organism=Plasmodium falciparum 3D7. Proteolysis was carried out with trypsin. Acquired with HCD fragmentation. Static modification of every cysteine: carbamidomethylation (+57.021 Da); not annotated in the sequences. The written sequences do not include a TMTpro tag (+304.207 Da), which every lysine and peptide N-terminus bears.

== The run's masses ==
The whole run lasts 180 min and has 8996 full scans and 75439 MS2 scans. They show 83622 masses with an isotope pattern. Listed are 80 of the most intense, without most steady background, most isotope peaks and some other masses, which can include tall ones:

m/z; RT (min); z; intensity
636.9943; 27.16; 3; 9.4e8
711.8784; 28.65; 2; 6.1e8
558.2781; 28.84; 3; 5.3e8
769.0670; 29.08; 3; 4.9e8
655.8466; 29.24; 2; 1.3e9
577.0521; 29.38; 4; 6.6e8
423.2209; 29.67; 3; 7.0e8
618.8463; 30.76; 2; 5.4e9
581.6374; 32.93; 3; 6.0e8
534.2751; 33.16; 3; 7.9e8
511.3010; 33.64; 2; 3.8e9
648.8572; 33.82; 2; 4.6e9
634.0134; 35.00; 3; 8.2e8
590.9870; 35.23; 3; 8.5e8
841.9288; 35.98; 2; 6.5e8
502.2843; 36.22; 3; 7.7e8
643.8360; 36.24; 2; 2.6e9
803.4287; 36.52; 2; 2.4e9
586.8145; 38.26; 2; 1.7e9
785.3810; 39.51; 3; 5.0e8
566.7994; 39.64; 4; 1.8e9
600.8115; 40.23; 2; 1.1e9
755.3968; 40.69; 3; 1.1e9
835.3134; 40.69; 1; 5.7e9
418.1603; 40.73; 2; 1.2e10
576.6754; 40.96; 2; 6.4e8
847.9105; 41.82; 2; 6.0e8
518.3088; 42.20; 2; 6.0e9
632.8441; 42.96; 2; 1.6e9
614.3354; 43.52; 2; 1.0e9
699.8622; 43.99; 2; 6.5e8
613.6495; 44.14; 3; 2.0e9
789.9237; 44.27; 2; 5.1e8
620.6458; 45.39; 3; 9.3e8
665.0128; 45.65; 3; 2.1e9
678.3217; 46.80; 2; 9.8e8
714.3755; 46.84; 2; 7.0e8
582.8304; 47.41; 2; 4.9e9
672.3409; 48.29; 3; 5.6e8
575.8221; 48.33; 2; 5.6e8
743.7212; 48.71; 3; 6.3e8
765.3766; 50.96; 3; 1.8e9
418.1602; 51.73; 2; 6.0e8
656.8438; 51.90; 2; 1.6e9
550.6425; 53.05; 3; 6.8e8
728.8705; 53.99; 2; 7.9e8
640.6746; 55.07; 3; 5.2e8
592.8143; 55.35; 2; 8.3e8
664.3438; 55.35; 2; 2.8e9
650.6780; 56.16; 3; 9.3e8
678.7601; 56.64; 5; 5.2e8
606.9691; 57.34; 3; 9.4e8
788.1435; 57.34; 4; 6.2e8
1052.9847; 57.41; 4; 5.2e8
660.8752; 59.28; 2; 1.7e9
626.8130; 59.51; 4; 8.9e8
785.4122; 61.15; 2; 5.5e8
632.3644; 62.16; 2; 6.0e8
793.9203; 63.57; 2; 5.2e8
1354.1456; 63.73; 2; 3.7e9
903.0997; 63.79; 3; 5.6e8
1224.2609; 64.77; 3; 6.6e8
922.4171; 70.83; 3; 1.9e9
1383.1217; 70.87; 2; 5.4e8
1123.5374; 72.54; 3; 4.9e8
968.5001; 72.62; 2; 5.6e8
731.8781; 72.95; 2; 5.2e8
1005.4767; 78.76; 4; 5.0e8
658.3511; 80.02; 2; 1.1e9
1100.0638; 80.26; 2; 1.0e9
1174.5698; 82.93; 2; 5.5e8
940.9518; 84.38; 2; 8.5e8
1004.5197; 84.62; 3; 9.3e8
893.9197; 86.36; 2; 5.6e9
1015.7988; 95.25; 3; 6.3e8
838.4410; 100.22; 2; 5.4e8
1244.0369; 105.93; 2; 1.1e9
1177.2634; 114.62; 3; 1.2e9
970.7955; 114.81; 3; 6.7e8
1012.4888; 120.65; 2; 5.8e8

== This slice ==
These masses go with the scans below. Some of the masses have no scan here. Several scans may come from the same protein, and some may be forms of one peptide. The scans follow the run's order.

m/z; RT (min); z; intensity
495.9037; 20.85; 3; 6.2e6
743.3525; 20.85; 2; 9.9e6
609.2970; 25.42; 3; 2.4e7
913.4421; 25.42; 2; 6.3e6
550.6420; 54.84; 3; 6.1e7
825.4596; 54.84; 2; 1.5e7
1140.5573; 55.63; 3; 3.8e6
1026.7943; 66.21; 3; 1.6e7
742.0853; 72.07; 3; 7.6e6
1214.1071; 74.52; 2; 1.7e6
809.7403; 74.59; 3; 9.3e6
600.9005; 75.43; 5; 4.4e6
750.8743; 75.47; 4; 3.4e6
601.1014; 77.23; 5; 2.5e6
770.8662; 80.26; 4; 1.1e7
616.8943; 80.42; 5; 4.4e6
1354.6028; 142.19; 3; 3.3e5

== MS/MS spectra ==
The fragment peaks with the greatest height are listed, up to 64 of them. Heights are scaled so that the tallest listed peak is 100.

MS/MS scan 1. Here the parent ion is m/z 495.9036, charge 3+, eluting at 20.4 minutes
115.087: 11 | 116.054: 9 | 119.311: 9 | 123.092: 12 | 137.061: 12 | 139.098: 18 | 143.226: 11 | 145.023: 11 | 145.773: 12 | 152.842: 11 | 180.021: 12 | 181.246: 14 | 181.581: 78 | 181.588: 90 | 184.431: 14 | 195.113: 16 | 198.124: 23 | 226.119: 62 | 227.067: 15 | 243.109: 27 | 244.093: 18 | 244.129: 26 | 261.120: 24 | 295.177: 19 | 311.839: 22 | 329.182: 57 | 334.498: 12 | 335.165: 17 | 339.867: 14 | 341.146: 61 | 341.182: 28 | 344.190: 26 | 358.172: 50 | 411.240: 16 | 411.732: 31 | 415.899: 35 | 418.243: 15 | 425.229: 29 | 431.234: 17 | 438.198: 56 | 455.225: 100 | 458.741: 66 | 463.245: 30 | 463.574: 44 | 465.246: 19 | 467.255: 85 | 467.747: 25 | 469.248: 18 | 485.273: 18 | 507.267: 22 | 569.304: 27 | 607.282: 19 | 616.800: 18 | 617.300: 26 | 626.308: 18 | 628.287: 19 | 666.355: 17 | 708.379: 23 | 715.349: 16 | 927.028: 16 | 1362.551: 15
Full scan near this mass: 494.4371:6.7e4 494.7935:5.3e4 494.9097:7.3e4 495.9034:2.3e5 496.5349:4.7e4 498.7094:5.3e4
What each peak is: y2 (261.120), y3 (358.172), y4 (455.225), b1 (465.246), b3 (708.379), y2-H2O (243.109), y2-NH3 (244.093), y3-NH3 (341.146), y4-NH3 (438.198), b5-H3PO4^2+ (467.255), precursor-H3PO4^3+ (463.245)
Proposed peptides:
1. CSRRS[+79.9663]PPQN (prob. 0.95)
2. CS[+79.9663]RRSPPQN (prob. 0.05)
The peaks do not settle the modification site.

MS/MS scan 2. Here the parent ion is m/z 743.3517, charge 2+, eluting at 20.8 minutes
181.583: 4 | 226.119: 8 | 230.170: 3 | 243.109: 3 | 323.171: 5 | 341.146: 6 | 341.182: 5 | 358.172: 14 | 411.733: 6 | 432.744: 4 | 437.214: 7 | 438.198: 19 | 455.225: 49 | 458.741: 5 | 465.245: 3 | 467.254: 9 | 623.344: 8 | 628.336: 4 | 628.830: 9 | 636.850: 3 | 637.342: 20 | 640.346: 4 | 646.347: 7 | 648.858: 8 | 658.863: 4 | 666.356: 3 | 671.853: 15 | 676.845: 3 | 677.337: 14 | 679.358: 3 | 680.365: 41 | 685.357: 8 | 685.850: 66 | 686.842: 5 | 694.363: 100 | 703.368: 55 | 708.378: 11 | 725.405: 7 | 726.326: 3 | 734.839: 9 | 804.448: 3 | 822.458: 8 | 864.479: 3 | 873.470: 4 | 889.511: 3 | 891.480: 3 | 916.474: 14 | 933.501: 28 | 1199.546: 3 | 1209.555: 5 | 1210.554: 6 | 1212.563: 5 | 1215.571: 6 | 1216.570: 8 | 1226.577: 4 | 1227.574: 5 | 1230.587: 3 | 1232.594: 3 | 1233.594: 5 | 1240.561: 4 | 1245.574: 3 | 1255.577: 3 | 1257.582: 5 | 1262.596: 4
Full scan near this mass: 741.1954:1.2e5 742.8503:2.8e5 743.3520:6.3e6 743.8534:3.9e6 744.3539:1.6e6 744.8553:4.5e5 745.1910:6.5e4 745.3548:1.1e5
Same neutral mass as scan 1, at another charge and at about the same time. The peaks in common include scan 1's b1, b3, y3 and y4.
What each peak is: y3 (358.172), y4 (455.225), b1 (465.245), b3 (708.378), b4 (864.479), b4^2+ (432.744), y2-H2O (243.109), y3-NH3 (341.146), y4-H2O (437.214), y4-NH3 (438.198), b5-H3PO4 (933.501), b5-H3PO4^2+ (467.254), b8-H3PO4^2+ (628.336), precursor-H3PO4^2+ (694.363), precursor-NH3^2+ (734.839), internal-PPQ (323.171)
Proposed peptides:
1. CSRRS[+79.9663]PPQN (prob. 0.99)

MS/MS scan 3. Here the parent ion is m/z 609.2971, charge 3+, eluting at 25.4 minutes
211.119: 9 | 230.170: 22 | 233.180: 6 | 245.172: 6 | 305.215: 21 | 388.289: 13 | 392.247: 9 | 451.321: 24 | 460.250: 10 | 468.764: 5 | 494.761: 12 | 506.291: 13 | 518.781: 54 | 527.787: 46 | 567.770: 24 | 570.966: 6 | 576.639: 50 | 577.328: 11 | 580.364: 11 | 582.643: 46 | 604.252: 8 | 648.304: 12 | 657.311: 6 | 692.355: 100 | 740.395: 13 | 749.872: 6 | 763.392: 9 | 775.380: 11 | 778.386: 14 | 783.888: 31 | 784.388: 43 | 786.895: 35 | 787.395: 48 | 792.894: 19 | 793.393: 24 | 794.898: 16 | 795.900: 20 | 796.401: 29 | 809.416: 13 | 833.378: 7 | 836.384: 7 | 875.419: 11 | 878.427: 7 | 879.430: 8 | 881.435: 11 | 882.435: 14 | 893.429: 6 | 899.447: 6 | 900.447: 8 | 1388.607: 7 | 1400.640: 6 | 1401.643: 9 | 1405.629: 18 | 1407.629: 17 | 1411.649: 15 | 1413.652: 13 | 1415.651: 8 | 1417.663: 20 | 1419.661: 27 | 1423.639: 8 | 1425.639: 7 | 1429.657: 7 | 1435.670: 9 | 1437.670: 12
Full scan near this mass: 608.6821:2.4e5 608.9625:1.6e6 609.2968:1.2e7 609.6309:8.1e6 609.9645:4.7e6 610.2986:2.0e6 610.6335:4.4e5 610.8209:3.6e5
What each peak is: y1 (451.321), y2 (580.364), y3 (740.395), y6^2+ (567.770), b1 (392.247), b2 (506.291), b3 (577.328), b4 (692.355), b5 (763.392), b6^2+ (460.250), y4-H3PO4 (809.416), y6-H3PO4^2+ (518.781), b7-H3PO4^2+ (494.761), precursor-H3PO4^3+ (576.639), whole tag (305.215)
Proposed peptides:
1. SNADARS[+79.9663]CEK (prob. 0.99)

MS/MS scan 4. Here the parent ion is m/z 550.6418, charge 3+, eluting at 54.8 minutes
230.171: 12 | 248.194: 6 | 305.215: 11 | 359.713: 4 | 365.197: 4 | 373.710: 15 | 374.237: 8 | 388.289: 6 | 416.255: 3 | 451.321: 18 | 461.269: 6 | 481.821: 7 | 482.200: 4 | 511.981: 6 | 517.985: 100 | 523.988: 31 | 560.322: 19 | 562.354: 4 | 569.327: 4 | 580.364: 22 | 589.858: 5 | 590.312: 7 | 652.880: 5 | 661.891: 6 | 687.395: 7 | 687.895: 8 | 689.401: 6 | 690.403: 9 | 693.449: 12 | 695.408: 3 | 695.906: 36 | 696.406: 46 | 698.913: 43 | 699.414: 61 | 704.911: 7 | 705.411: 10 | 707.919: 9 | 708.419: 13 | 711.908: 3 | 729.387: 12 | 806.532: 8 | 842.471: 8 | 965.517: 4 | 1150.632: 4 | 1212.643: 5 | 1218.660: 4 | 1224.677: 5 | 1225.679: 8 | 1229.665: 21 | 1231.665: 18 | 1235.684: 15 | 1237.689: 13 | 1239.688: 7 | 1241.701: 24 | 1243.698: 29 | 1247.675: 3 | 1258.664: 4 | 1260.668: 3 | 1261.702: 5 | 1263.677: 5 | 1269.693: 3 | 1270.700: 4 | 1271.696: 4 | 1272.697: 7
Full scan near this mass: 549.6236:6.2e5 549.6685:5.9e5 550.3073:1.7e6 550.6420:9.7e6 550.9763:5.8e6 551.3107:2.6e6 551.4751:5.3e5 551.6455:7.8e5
What each peak is: y1 (451.321), y2 (580.364), y3 (693.449), y4 (806.532), y5^2+ (481.821), y7^2+ (589.858), y2-H2O (562.354), b2-H3PO4 (461.269), b3-H3PO4 (590.312), b4-H3PO4^2+ (373.710), precursor-H3PO4^3+ (517.985), whole tag (305.215)
Proposed peptides:
1. S[+79.9663]SERLIEK (prob. 0.95)

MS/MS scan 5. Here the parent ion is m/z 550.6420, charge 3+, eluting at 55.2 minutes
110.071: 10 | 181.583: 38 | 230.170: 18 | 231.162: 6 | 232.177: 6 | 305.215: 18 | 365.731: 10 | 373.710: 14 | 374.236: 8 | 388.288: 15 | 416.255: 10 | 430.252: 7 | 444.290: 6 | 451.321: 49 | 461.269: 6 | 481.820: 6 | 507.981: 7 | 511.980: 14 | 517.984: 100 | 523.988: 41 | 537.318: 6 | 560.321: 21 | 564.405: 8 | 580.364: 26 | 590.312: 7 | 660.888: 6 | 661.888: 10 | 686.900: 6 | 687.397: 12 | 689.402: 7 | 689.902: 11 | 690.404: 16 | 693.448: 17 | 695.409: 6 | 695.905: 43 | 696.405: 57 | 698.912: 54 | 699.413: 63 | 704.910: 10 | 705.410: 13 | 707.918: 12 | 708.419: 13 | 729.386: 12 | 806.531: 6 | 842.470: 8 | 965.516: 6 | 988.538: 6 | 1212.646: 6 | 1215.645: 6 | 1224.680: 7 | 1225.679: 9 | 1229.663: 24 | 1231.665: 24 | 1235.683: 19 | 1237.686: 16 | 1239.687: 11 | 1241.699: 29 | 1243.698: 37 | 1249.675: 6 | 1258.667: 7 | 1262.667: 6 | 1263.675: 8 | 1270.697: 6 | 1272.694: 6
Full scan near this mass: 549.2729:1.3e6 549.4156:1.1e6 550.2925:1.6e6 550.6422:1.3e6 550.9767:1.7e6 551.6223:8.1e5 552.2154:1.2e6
Same precursor as scan 4 and at about the same time. Shared peaks include scan 4's y1, y2, y3, y4 and y5^2+.
What each peak is: y1 (451.321), y2 (580.364), y3 (693.448), y4 (806.531), y5^2+ (481.820), b2-H3PO4 (461.269), b3-H3PO4 (590.312), b4-H3PO4^2+ (373.710), b5-H3PO4^2+ (430.252), precursor-H3PO4^3+ (517.984), whole tag (305.215)
Proposed peptides:
1. S[+79.9663]SERLIEK (prob. 0.75)
2. SS[+79.9663]ERLIEK (prob. 0.20)
The peaks do not settle the modification site.

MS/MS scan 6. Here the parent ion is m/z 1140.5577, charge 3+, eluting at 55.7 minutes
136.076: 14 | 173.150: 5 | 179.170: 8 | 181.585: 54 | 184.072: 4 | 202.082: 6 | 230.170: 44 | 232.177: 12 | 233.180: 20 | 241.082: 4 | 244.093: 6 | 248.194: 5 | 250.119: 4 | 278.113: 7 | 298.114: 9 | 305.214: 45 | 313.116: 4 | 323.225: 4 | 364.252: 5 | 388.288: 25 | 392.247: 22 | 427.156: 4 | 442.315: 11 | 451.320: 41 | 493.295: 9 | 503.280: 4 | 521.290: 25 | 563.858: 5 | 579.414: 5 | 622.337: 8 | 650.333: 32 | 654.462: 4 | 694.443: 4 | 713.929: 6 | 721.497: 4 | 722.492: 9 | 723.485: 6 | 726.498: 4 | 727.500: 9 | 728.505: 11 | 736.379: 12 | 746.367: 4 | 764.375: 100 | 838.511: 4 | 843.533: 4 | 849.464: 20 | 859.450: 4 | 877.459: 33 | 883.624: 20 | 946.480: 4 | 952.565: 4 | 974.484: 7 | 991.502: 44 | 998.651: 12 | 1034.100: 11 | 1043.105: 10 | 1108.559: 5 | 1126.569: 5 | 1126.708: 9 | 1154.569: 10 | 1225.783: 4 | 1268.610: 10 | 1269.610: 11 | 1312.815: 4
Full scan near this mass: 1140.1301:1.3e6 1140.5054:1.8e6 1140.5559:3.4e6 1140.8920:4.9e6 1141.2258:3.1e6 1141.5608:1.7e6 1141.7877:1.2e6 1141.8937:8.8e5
What each peak is: no assignments
Proposed peptides: none found

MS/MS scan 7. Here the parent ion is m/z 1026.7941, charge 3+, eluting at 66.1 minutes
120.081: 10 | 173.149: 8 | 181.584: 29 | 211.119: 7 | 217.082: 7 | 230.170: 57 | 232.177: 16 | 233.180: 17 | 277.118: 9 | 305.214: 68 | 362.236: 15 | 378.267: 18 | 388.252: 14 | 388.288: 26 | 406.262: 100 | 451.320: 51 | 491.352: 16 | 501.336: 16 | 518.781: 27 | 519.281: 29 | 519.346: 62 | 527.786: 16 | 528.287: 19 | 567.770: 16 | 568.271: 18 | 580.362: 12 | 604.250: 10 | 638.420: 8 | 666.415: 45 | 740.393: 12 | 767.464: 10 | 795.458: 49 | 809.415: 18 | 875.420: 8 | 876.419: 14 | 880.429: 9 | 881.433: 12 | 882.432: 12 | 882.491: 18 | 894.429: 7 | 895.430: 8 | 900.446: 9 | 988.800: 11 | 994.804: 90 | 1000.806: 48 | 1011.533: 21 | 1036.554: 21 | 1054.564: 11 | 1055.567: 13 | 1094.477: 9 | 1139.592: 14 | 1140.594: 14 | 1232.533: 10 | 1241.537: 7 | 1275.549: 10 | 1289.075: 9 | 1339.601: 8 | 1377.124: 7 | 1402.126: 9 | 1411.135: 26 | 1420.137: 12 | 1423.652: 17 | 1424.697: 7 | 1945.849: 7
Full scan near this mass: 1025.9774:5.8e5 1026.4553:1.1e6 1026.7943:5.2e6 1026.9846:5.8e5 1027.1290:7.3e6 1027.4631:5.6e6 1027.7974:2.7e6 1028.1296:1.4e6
Against scan 3, this peptide measures about 1252.49 Da heavier. The peaks in common include scan 3's y1, y2, y3 and y6^2+.
What each peak is: y1 (451.320), y2 (580.362), y3 (740.393), y6^2+ (567.770), b1 (406.262), b2 (519.346), b3 (666.415), b4 (795.458), b5 (882.491), b6 (1011.533), b7 (1139.592), y4-H3PO4 (809.415), y6-H3PO4 (1036.554), y6-H3PO4^2+ (518.781), y7-NH3 (1232.533), b2-H2O (501.336), a1 (378.267), a2 (491.352), a3 (638.420), a4 (767.464), internal-ES (217.082), internal-FE (277.118), imm F (120.081), whole tag (305.214), y6-H3PO4^2+ isotope (519.281), y6^2+ isotope (568.271), b7 isotope (1140.594)
Proposed peptides:
1. TIFESEQCEESNADARS[+79.9663]CEK (prob. 0.99)

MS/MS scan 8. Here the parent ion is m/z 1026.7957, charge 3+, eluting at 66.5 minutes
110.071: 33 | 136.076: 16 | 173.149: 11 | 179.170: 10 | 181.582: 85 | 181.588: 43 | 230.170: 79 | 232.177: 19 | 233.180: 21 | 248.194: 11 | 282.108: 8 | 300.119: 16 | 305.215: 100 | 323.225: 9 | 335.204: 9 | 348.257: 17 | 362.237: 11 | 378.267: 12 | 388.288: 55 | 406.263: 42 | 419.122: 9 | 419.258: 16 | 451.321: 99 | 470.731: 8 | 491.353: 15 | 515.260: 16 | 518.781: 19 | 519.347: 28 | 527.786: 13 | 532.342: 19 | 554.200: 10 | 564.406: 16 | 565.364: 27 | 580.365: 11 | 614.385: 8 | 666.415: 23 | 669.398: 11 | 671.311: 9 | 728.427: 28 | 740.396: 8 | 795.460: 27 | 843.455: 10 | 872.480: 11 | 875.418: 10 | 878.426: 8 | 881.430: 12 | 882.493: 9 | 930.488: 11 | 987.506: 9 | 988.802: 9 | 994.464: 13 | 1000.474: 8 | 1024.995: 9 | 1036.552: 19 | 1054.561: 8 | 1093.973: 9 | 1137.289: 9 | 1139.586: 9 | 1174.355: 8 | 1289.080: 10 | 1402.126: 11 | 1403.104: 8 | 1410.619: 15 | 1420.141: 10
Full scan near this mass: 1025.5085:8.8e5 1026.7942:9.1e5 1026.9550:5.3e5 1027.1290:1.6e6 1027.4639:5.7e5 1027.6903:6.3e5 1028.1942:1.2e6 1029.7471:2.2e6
The same precursor as scan 7 and at about the same time. The peaks in common include that scan's b2, b3, b4, b5, b7, y1, y2 and y3.
What each peak is: y1 (451.321), y2 (580.365), y3 (740.396), b1 (406.263), b2 (519.347), b3 (666.415), b4 (795.460), b5 (882.493), b7 (1139.586), y6-H3PO4 (1036.552), y6-H3PO4^2+ (518.781), a1 (378.267), a2 (491.353), internal-CEE (419.122), whole tag (305.215)
Proposed peptides:
1. TIFESEQCEESNADARS[+79.9663]CEK (prob. 0.85)
2. TIFESEQCEES[+79.9663]NADARSCEK (prob. 0.15)
The peaks do not settle the modification site.

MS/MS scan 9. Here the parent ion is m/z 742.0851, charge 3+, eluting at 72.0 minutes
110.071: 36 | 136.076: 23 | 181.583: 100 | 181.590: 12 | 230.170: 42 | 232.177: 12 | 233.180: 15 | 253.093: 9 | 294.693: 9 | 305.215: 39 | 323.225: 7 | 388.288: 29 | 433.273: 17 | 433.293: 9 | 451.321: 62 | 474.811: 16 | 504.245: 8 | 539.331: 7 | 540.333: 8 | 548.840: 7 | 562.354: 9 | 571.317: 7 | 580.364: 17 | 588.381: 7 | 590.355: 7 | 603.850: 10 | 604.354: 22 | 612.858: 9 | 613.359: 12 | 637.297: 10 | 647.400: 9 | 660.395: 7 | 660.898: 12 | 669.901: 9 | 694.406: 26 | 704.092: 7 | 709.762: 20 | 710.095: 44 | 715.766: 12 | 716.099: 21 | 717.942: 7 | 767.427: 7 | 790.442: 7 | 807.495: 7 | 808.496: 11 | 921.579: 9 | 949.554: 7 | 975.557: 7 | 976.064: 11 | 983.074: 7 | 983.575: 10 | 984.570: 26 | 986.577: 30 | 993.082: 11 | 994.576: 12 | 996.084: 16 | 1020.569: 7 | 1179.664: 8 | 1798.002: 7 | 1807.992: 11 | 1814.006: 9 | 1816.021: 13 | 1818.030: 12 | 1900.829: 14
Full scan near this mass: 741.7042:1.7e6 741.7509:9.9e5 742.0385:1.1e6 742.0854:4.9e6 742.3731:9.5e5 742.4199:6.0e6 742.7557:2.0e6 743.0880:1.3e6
What each peak is: y1 (451.321), y2 (580.364), y3 (694.406), y4 (807.495), b1 (433.273), b2^2+ (433.293), y2-H2O (562.354), b3-H3PO4^2+ (474.811), b4-H3PO4^2+ (539.331), b5-H3PO4^2+ (603.850), b6-H3PO4^2+ (660.395), whole tag (305.215)
Proposed peptides:
1. QKT[+79.9663]EELLNEK (prob. 0.99)

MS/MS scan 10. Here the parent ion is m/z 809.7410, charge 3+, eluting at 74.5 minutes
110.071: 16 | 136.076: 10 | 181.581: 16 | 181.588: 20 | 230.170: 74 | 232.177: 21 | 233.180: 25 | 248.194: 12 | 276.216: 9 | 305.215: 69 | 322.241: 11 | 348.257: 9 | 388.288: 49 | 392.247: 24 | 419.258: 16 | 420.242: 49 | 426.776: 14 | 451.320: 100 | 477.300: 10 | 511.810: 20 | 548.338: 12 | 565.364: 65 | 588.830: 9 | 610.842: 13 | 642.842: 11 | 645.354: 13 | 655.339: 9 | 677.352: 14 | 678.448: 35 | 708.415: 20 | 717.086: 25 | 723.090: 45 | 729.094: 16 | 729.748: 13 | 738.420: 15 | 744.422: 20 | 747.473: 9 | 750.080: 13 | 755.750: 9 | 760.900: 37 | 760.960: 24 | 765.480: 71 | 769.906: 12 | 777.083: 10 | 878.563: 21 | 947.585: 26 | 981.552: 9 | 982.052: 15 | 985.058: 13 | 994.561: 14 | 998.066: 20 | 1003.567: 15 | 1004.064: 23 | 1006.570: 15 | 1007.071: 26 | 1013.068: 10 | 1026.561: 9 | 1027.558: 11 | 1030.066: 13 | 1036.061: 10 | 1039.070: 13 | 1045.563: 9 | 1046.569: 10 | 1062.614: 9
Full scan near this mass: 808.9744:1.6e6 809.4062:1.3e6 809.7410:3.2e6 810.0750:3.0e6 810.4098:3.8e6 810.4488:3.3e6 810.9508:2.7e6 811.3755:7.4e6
What each peak is: y1 (451.320), y2 (565.364), y3 (678.448), y4 (765.480), y5 (878.563), y6 (1045.563), b1 (420.242), b2^2+ (426.776), b3^2+ (477.300), y2-NH3 (548.338), y4-H2O (747.473), y6-H3PO4 (947.585), y6-H2O (1027.558), y7-H3PO4 (1062.614), b4-H3PO4^2+ (511.810), b6-H3PO4^2+ (642.842), a1 (392.247), precursor-H3PO4^3+ (777.083), whole tag (305.215), y6 isotope (1046.569)
Proposed peptides:
1. DKTS[+79.9663]M[+15.9949]DS[+79.9663]ISLNK (prob. 0.95)

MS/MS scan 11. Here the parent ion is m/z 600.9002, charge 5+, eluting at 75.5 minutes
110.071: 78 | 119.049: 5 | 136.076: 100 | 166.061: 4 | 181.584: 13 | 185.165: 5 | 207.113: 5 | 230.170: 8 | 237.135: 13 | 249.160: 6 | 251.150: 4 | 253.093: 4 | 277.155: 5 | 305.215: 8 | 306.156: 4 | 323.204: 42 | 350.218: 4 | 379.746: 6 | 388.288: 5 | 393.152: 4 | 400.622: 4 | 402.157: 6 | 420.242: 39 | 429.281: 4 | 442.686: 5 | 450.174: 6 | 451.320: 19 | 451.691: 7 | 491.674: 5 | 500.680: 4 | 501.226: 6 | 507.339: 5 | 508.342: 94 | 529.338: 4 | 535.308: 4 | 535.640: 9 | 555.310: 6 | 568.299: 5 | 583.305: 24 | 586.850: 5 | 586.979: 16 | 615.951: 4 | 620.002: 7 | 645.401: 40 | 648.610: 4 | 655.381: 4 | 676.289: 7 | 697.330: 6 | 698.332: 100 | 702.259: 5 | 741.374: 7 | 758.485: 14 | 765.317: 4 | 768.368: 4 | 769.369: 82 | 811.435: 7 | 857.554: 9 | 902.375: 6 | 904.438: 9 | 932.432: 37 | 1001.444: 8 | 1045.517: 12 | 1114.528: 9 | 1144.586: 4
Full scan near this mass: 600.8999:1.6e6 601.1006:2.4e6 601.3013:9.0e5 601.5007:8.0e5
What each peak is: y1 (451.320), y2 (508.342), y3 (645.401), y3^2+ (323.204), y4 (758.485), y4^2+ (379.746), y5 (857.554), y5^2+ (429.281), y7^2+ (529.338), y8^2+ (586.850), y9^2+ (655.381), b1 (420.242), b2 (583.305), b3 (698.332), b4 (769.369), b5 (932.432), b6 (1045.517), b7 (1144.586), b13^3+ (648.610), y12-H3PO4^2+ (811.435), a2 (555.310), a4 (741.374), a5 (904.438), internal-VH (237.135), internal-YL-CO (249.160), internal-LH (251.150), internal-HD (253.093), internal-YL (277.155), internal-LVH (350.218), imm H (110.071), imm Y (136.076), whole tag (305.215)
Proposed peptides:
1. DYDAYLVHS[+79.9663]NEHDTVVLHGK (prob. 0.98)

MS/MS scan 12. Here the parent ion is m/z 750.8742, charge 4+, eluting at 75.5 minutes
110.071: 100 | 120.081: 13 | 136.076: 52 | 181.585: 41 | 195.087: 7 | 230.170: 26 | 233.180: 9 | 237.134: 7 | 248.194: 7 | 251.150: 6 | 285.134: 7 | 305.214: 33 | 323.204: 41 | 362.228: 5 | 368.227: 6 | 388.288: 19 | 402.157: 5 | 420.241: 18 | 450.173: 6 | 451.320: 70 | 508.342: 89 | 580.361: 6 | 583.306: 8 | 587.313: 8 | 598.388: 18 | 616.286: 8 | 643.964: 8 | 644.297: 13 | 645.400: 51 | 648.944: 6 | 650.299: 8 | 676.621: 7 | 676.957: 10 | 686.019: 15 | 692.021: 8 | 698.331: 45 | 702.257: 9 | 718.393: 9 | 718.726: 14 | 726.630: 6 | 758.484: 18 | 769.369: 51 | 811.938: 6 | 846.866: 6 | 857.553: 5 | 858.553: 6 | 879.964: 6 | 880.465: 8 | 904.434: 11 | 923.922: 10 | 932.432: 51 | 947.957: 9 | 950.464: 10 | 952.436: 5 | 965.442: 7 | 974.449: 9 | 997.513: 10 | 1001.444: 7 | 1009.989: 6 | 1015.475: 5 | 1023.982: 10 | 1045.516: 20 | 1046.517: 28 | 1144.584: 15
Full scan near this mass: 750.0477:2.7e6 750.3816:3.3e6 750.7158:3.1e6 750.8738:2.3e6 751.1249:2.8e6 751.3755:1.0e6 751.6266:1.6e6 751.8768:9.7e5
Same neutral mass as scan 11, at another charge and at about the same time. Shared peaks include that scan's b6, b7, y1, y2, y3, y3^2+, y4 and y5.
What each peak is: y1 (451.320), y2 (508.342), y3 (645.400), y3^2+ (323.204), y4 (758.484), y5 (857.553), b1 (420.241), b2 (583.306), b3 (698.331), b4 (769.369), b5 (932.432), b6 (1045.516), b7 (1144.584), y13-H3PO4^2+ (879.964), a5 (904.434), internal-HG (195.087), internal-VH (237.134), internal-LH (251.150), imm H (110.071), imm Y (136.076), whole tag (305.214), y13-H3PO4^2+ isotope (880.465)
Proposed peptides:
1. DYDAYLVHS[+79.9663]NEHDTVVLHGK (prob. 0.65)
2. DYDAYLVHSNEHDT[+79.9663]VVLHGK (prob. 0.30)
The peaks do not settle the modification site.

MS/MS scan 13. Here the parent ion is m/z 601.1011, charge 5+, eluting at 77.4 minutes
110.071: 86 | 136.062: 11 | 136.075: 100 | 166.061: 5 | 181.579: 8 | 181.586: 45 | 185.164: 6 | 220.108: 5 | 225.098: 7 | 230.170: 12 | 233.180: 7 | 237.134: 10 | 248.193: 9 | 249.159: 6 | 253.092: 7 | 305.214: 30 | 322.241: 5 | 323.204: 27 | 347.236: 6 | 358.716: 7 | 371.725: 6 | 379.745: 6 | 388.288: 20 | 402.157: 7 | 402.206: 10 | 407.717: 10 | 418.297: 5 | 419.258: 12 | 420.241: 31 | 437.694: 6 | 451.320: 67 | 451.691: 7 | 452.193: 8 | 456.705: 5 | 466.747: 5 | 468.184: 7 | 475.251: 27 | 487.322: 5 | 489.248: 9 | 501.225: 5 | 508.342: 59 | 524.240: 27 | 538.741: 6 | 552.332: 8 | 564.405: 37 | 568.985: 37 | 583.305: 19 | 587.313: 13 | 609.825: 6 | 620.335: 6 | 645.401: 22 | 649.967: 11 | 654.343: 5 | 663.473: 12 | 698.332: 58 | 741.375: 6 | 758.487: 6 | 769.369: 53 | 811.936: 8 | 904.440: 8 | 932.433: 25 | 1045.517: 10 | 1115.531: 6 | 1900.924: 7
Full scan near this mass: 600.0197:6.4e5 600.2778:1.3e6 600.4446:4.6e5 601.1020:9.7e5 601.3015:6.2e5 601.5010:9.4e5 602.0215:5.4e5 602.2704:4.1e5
What each peak is: y1 (451.320), y2 (508.342), y3 (645.401), y3^2+ (323.204), y4 (758.487), y4^2+ (379.745), b1 (420.241), b2 (583.305), b3 (698.332), b4 (769.369), b5 (932.433), b6 (1045.517), a4 (741.375), a5 (904.440), internal-HD-CO (225.098), internal-VH (237.134), internal-HD (253.092), imm H (110.071), imm Y (136.075), whole tag (305.214)
Proposed peptides:
1. DYDAYLVHS[+79.9663]NEHDTVVLHGK picked at isotope +1 (prob. 0.70)
2. DYDAYLVHSNEHDT[+79.9663]VVLHGK picked at isotope +1 (prob. 0.25)
The peaks do not settle the modification site.

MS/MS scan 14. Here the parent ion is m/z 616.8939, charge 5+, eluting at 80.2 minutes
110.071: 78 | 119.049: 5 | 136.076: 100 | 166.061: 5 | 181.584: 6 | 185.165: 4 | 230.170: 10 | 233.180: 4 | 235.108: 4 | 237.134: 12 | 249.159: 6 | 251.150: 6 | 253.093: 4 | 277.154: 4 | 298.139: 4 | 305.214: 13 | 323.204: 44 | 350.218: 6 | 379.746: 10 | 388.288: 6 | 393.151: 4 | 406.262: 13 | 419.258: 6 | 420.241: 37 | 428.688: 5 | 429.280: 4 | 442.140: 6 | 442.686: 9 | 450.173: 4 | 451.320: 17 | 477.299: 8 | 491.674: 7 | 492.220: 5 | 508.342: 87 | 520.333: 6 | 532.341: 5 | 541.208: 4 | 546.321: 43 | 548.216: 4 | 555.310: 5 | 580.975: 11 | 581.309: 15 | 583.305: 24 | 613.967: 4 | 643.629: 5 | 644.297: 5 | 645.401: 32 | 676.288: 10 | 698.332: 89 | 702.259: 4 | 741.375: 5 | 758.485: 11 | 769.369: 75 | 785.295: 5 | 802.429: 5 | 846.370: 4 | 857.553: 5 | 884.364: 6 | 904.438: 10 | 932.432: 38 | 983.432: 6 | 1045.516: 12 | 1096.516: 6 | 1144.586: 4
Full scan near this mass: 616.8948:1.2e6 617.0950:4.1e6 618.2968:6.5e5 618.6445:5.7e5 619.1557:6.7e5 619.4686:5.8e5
Relative to scan 11, this peptide measures about 79.97 Da heavier. The peaks in common include scan 11's y1, y2, y3, y3^2+, y4, y4^2+, y5 and y5^2+.
What each peak is: y1 (451.320), y2 (508.342), y3 (645.401), y3^2+ (323.204), y4 (758.485), y4^2+ (379.746), y5 (857.553), y5^2+ (429.280), b1 (420.241), b2 (583.305), b3 (698.332), b4 (769.369), b5 (932.432), b6 (1045.516), b7 (1144.586), b11^2+ (846.370), y7-H3PO4^2+ (520.333), a2 (555.310), a4 (741.375), a5 (904.438), internal-AY (235.108), internal-VH (237.134), internal-YL-CO (249.159), internal-LH (251.150), internal-HD (253.093), internal-YL (277.154), internal-LVH (350.218), imm H (110.071), imm Y (136.076), whole tag (305.214)
Proposed peptides:
1. DYDAYLVHS[+79.9663]NEHDT[+79.9663]VVLHGK (prob. 0.99)

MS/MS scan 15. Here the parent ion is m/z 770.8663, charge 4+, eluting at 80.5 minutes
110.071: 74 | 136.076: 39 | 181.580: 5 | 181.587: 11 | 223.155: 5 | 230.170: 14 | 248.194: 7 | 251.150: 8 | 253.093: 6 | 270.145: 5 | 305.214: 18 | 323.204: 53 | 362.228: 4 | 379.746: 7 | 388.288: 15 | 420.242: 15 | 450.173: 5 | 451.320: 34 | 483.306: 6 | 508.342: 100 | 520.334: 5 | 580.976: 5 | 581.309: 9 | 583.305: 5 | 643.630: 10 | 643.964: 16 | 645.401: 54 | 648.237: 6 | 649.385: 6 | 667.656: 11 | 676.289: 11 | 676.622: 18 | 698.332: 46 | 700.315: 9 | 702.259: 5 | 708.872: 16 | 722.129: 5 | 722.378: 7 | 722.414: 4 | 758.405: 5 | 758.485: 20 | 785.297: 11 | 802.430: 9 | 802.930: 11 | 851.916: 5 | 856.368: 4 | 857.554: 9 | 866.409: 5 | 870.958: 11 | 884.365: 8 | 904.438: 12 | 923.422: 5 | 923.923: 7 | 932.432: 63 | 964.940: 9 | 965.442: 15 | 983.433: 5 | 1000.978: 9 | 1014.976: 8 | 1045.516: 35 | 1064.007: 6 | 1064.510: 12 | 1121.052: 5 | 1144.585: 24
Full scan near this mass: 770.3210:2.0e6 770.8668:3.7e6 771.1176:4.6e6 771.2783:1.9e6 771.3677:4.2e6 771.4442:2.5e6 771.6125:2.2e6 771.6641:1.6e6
The same neutral mass as scan 14, at another charge and at about the same time. Recurring here: scan 14's b7, y1, y2, y3, y3^2+, y4, y4^2+ and y5.
What each peak is: y1 (451.320), y2 (508.342), y3 (645.401), y3^2+ (323.204), y4 (758.485), y4^2+ (379.746), y5 (857.554), b1 (420.242), b2 (583.305), b3 (698.332), b5 (932.432), b6 (1045.516), b7 (1144.585), y7-H3PO4^2+ (520.334), b13-H3PO4^2+ (923.422), a5 (904.438), internal-LH-CO (223.155), internal-LH (251.150), internal-HD (253.093), imm H (110.071), imm Y (136.076), whole tag (305.214), b13-H3PO4^2+ isotope (923.923)
Proposed peptides:
1. DYDAYLVHS[+79.9663]NEHDT[+79.9663]VVLHGK (prob. 0.99)

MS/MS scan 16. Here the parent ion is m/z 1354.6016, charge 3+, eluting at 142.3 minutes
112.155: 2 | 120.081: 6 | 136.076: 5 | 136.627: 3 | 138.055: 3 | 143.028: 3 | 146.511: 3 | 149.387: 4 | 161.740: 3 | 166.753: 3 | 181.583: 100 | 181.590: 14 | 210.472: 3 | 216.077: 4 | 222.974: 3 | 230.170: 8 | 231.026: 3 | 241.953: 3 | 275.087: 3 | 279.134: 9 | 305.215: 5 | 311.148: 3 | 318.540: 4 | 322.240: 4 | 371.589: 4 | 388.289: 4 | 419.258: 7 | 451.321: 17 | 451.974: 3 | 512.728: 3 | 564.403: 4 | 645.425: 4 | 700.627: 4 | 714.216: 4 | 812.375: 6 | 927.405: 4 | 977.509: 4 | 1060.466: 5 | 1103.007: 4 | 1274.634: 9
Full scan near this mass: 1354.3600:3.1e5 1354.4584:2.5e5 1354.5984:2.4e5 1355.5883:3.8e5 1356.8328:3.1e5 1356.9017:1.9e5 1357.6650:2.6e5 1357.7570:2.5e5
What each peak is: no assignments
Proposed peptides: unidentified

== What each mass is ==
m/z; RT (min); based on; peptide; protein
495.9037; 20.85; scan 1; CSRRS[+79.9663]PPQN (site uncertain); Protein kinase 2 (Q8I534)
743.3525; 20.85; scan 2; CSRRS[+79.9663]PPQN; Protein kinase 2 (Q8I534)
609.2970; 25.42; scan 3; SNADARS[+79.9663]CEK; Uncharacterized protein (Q8IBM0)
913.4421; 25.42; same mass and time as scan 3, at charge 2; SNADARS[+79.9663]CEK; Uncharacterized protein (Q8IBM0)
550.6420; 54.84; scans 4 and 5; S[+79.9663]SERLIEK; Uncharacterized protein (Q8IBM0)
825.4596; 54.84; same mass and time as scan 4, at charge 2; S[+79.9663]SERLIEK; Uncharacterized protein (Q8IBM0)
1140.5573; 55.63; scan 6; unknown; -
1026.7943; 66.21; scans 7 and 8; TIFESEQCEESNADARS[+79.9663]CEK; Uncharacterized protein (Q8IBM0)
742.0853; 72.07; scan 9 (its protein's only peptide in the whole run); QKT[+79.9663]EELLNEK; Uncharacterized protein (Q8IHQ6) (rests on one peptide)
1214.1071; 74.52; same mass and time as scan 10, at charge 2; DKTS[+79.9663]M[+15.9949]DS[+79.9663]ISLNK; Protein kinase 2 (Q8I534)
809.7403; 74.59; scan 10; DKTS[+79.9663]M[+15.9949]DS[+79.9663]ISLNK; Protein kinase 2 (Q8I534)
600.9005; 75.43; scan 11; DYDAYLVHS[+79.9663]NEHDTVVLHGK; Protein kinase 2 (Q8I534)
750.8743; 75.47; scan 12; DYDAYLVHS[+79.9663]NEHDTVVLHGK (site uncertain); Protein kinase 2 (Q8I534)
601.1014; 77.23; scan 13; DYDAYLVHS[+79.9663]NEHDTVVLHGK picked at isotope +1 (site uncertain); Protein kinase 2 (Q8I534)
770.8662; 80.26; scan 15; DYDAYLVHS[+79.9663]NEHDT[+79.9663]VVLHGK; Protein kinase 2 (Q8I534)
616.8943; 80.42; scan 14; DYDAYLVHS[+79.9663]NEHDT[+79.9663]VVLHGK; Protein kinase 2 (Q8I534)
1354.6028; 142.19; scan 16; unknown; -

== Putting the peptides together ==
- Scans 1, 2, 10, 11, 12, 13, 14 and 15: 3 peptides of Protein kinase 2 (PF3D7_1238900, Q8I534). These scans cover residues 454-465, 467-486 and 501-509 of its 509 residues.
- Scans 3, 4, 5, 7 and 8: 3 peptides of Uncharacterized protein (PF3D7_0723300, Q8IBM0). These scans cover residues 358-365 and 510-529 of its 880 residues.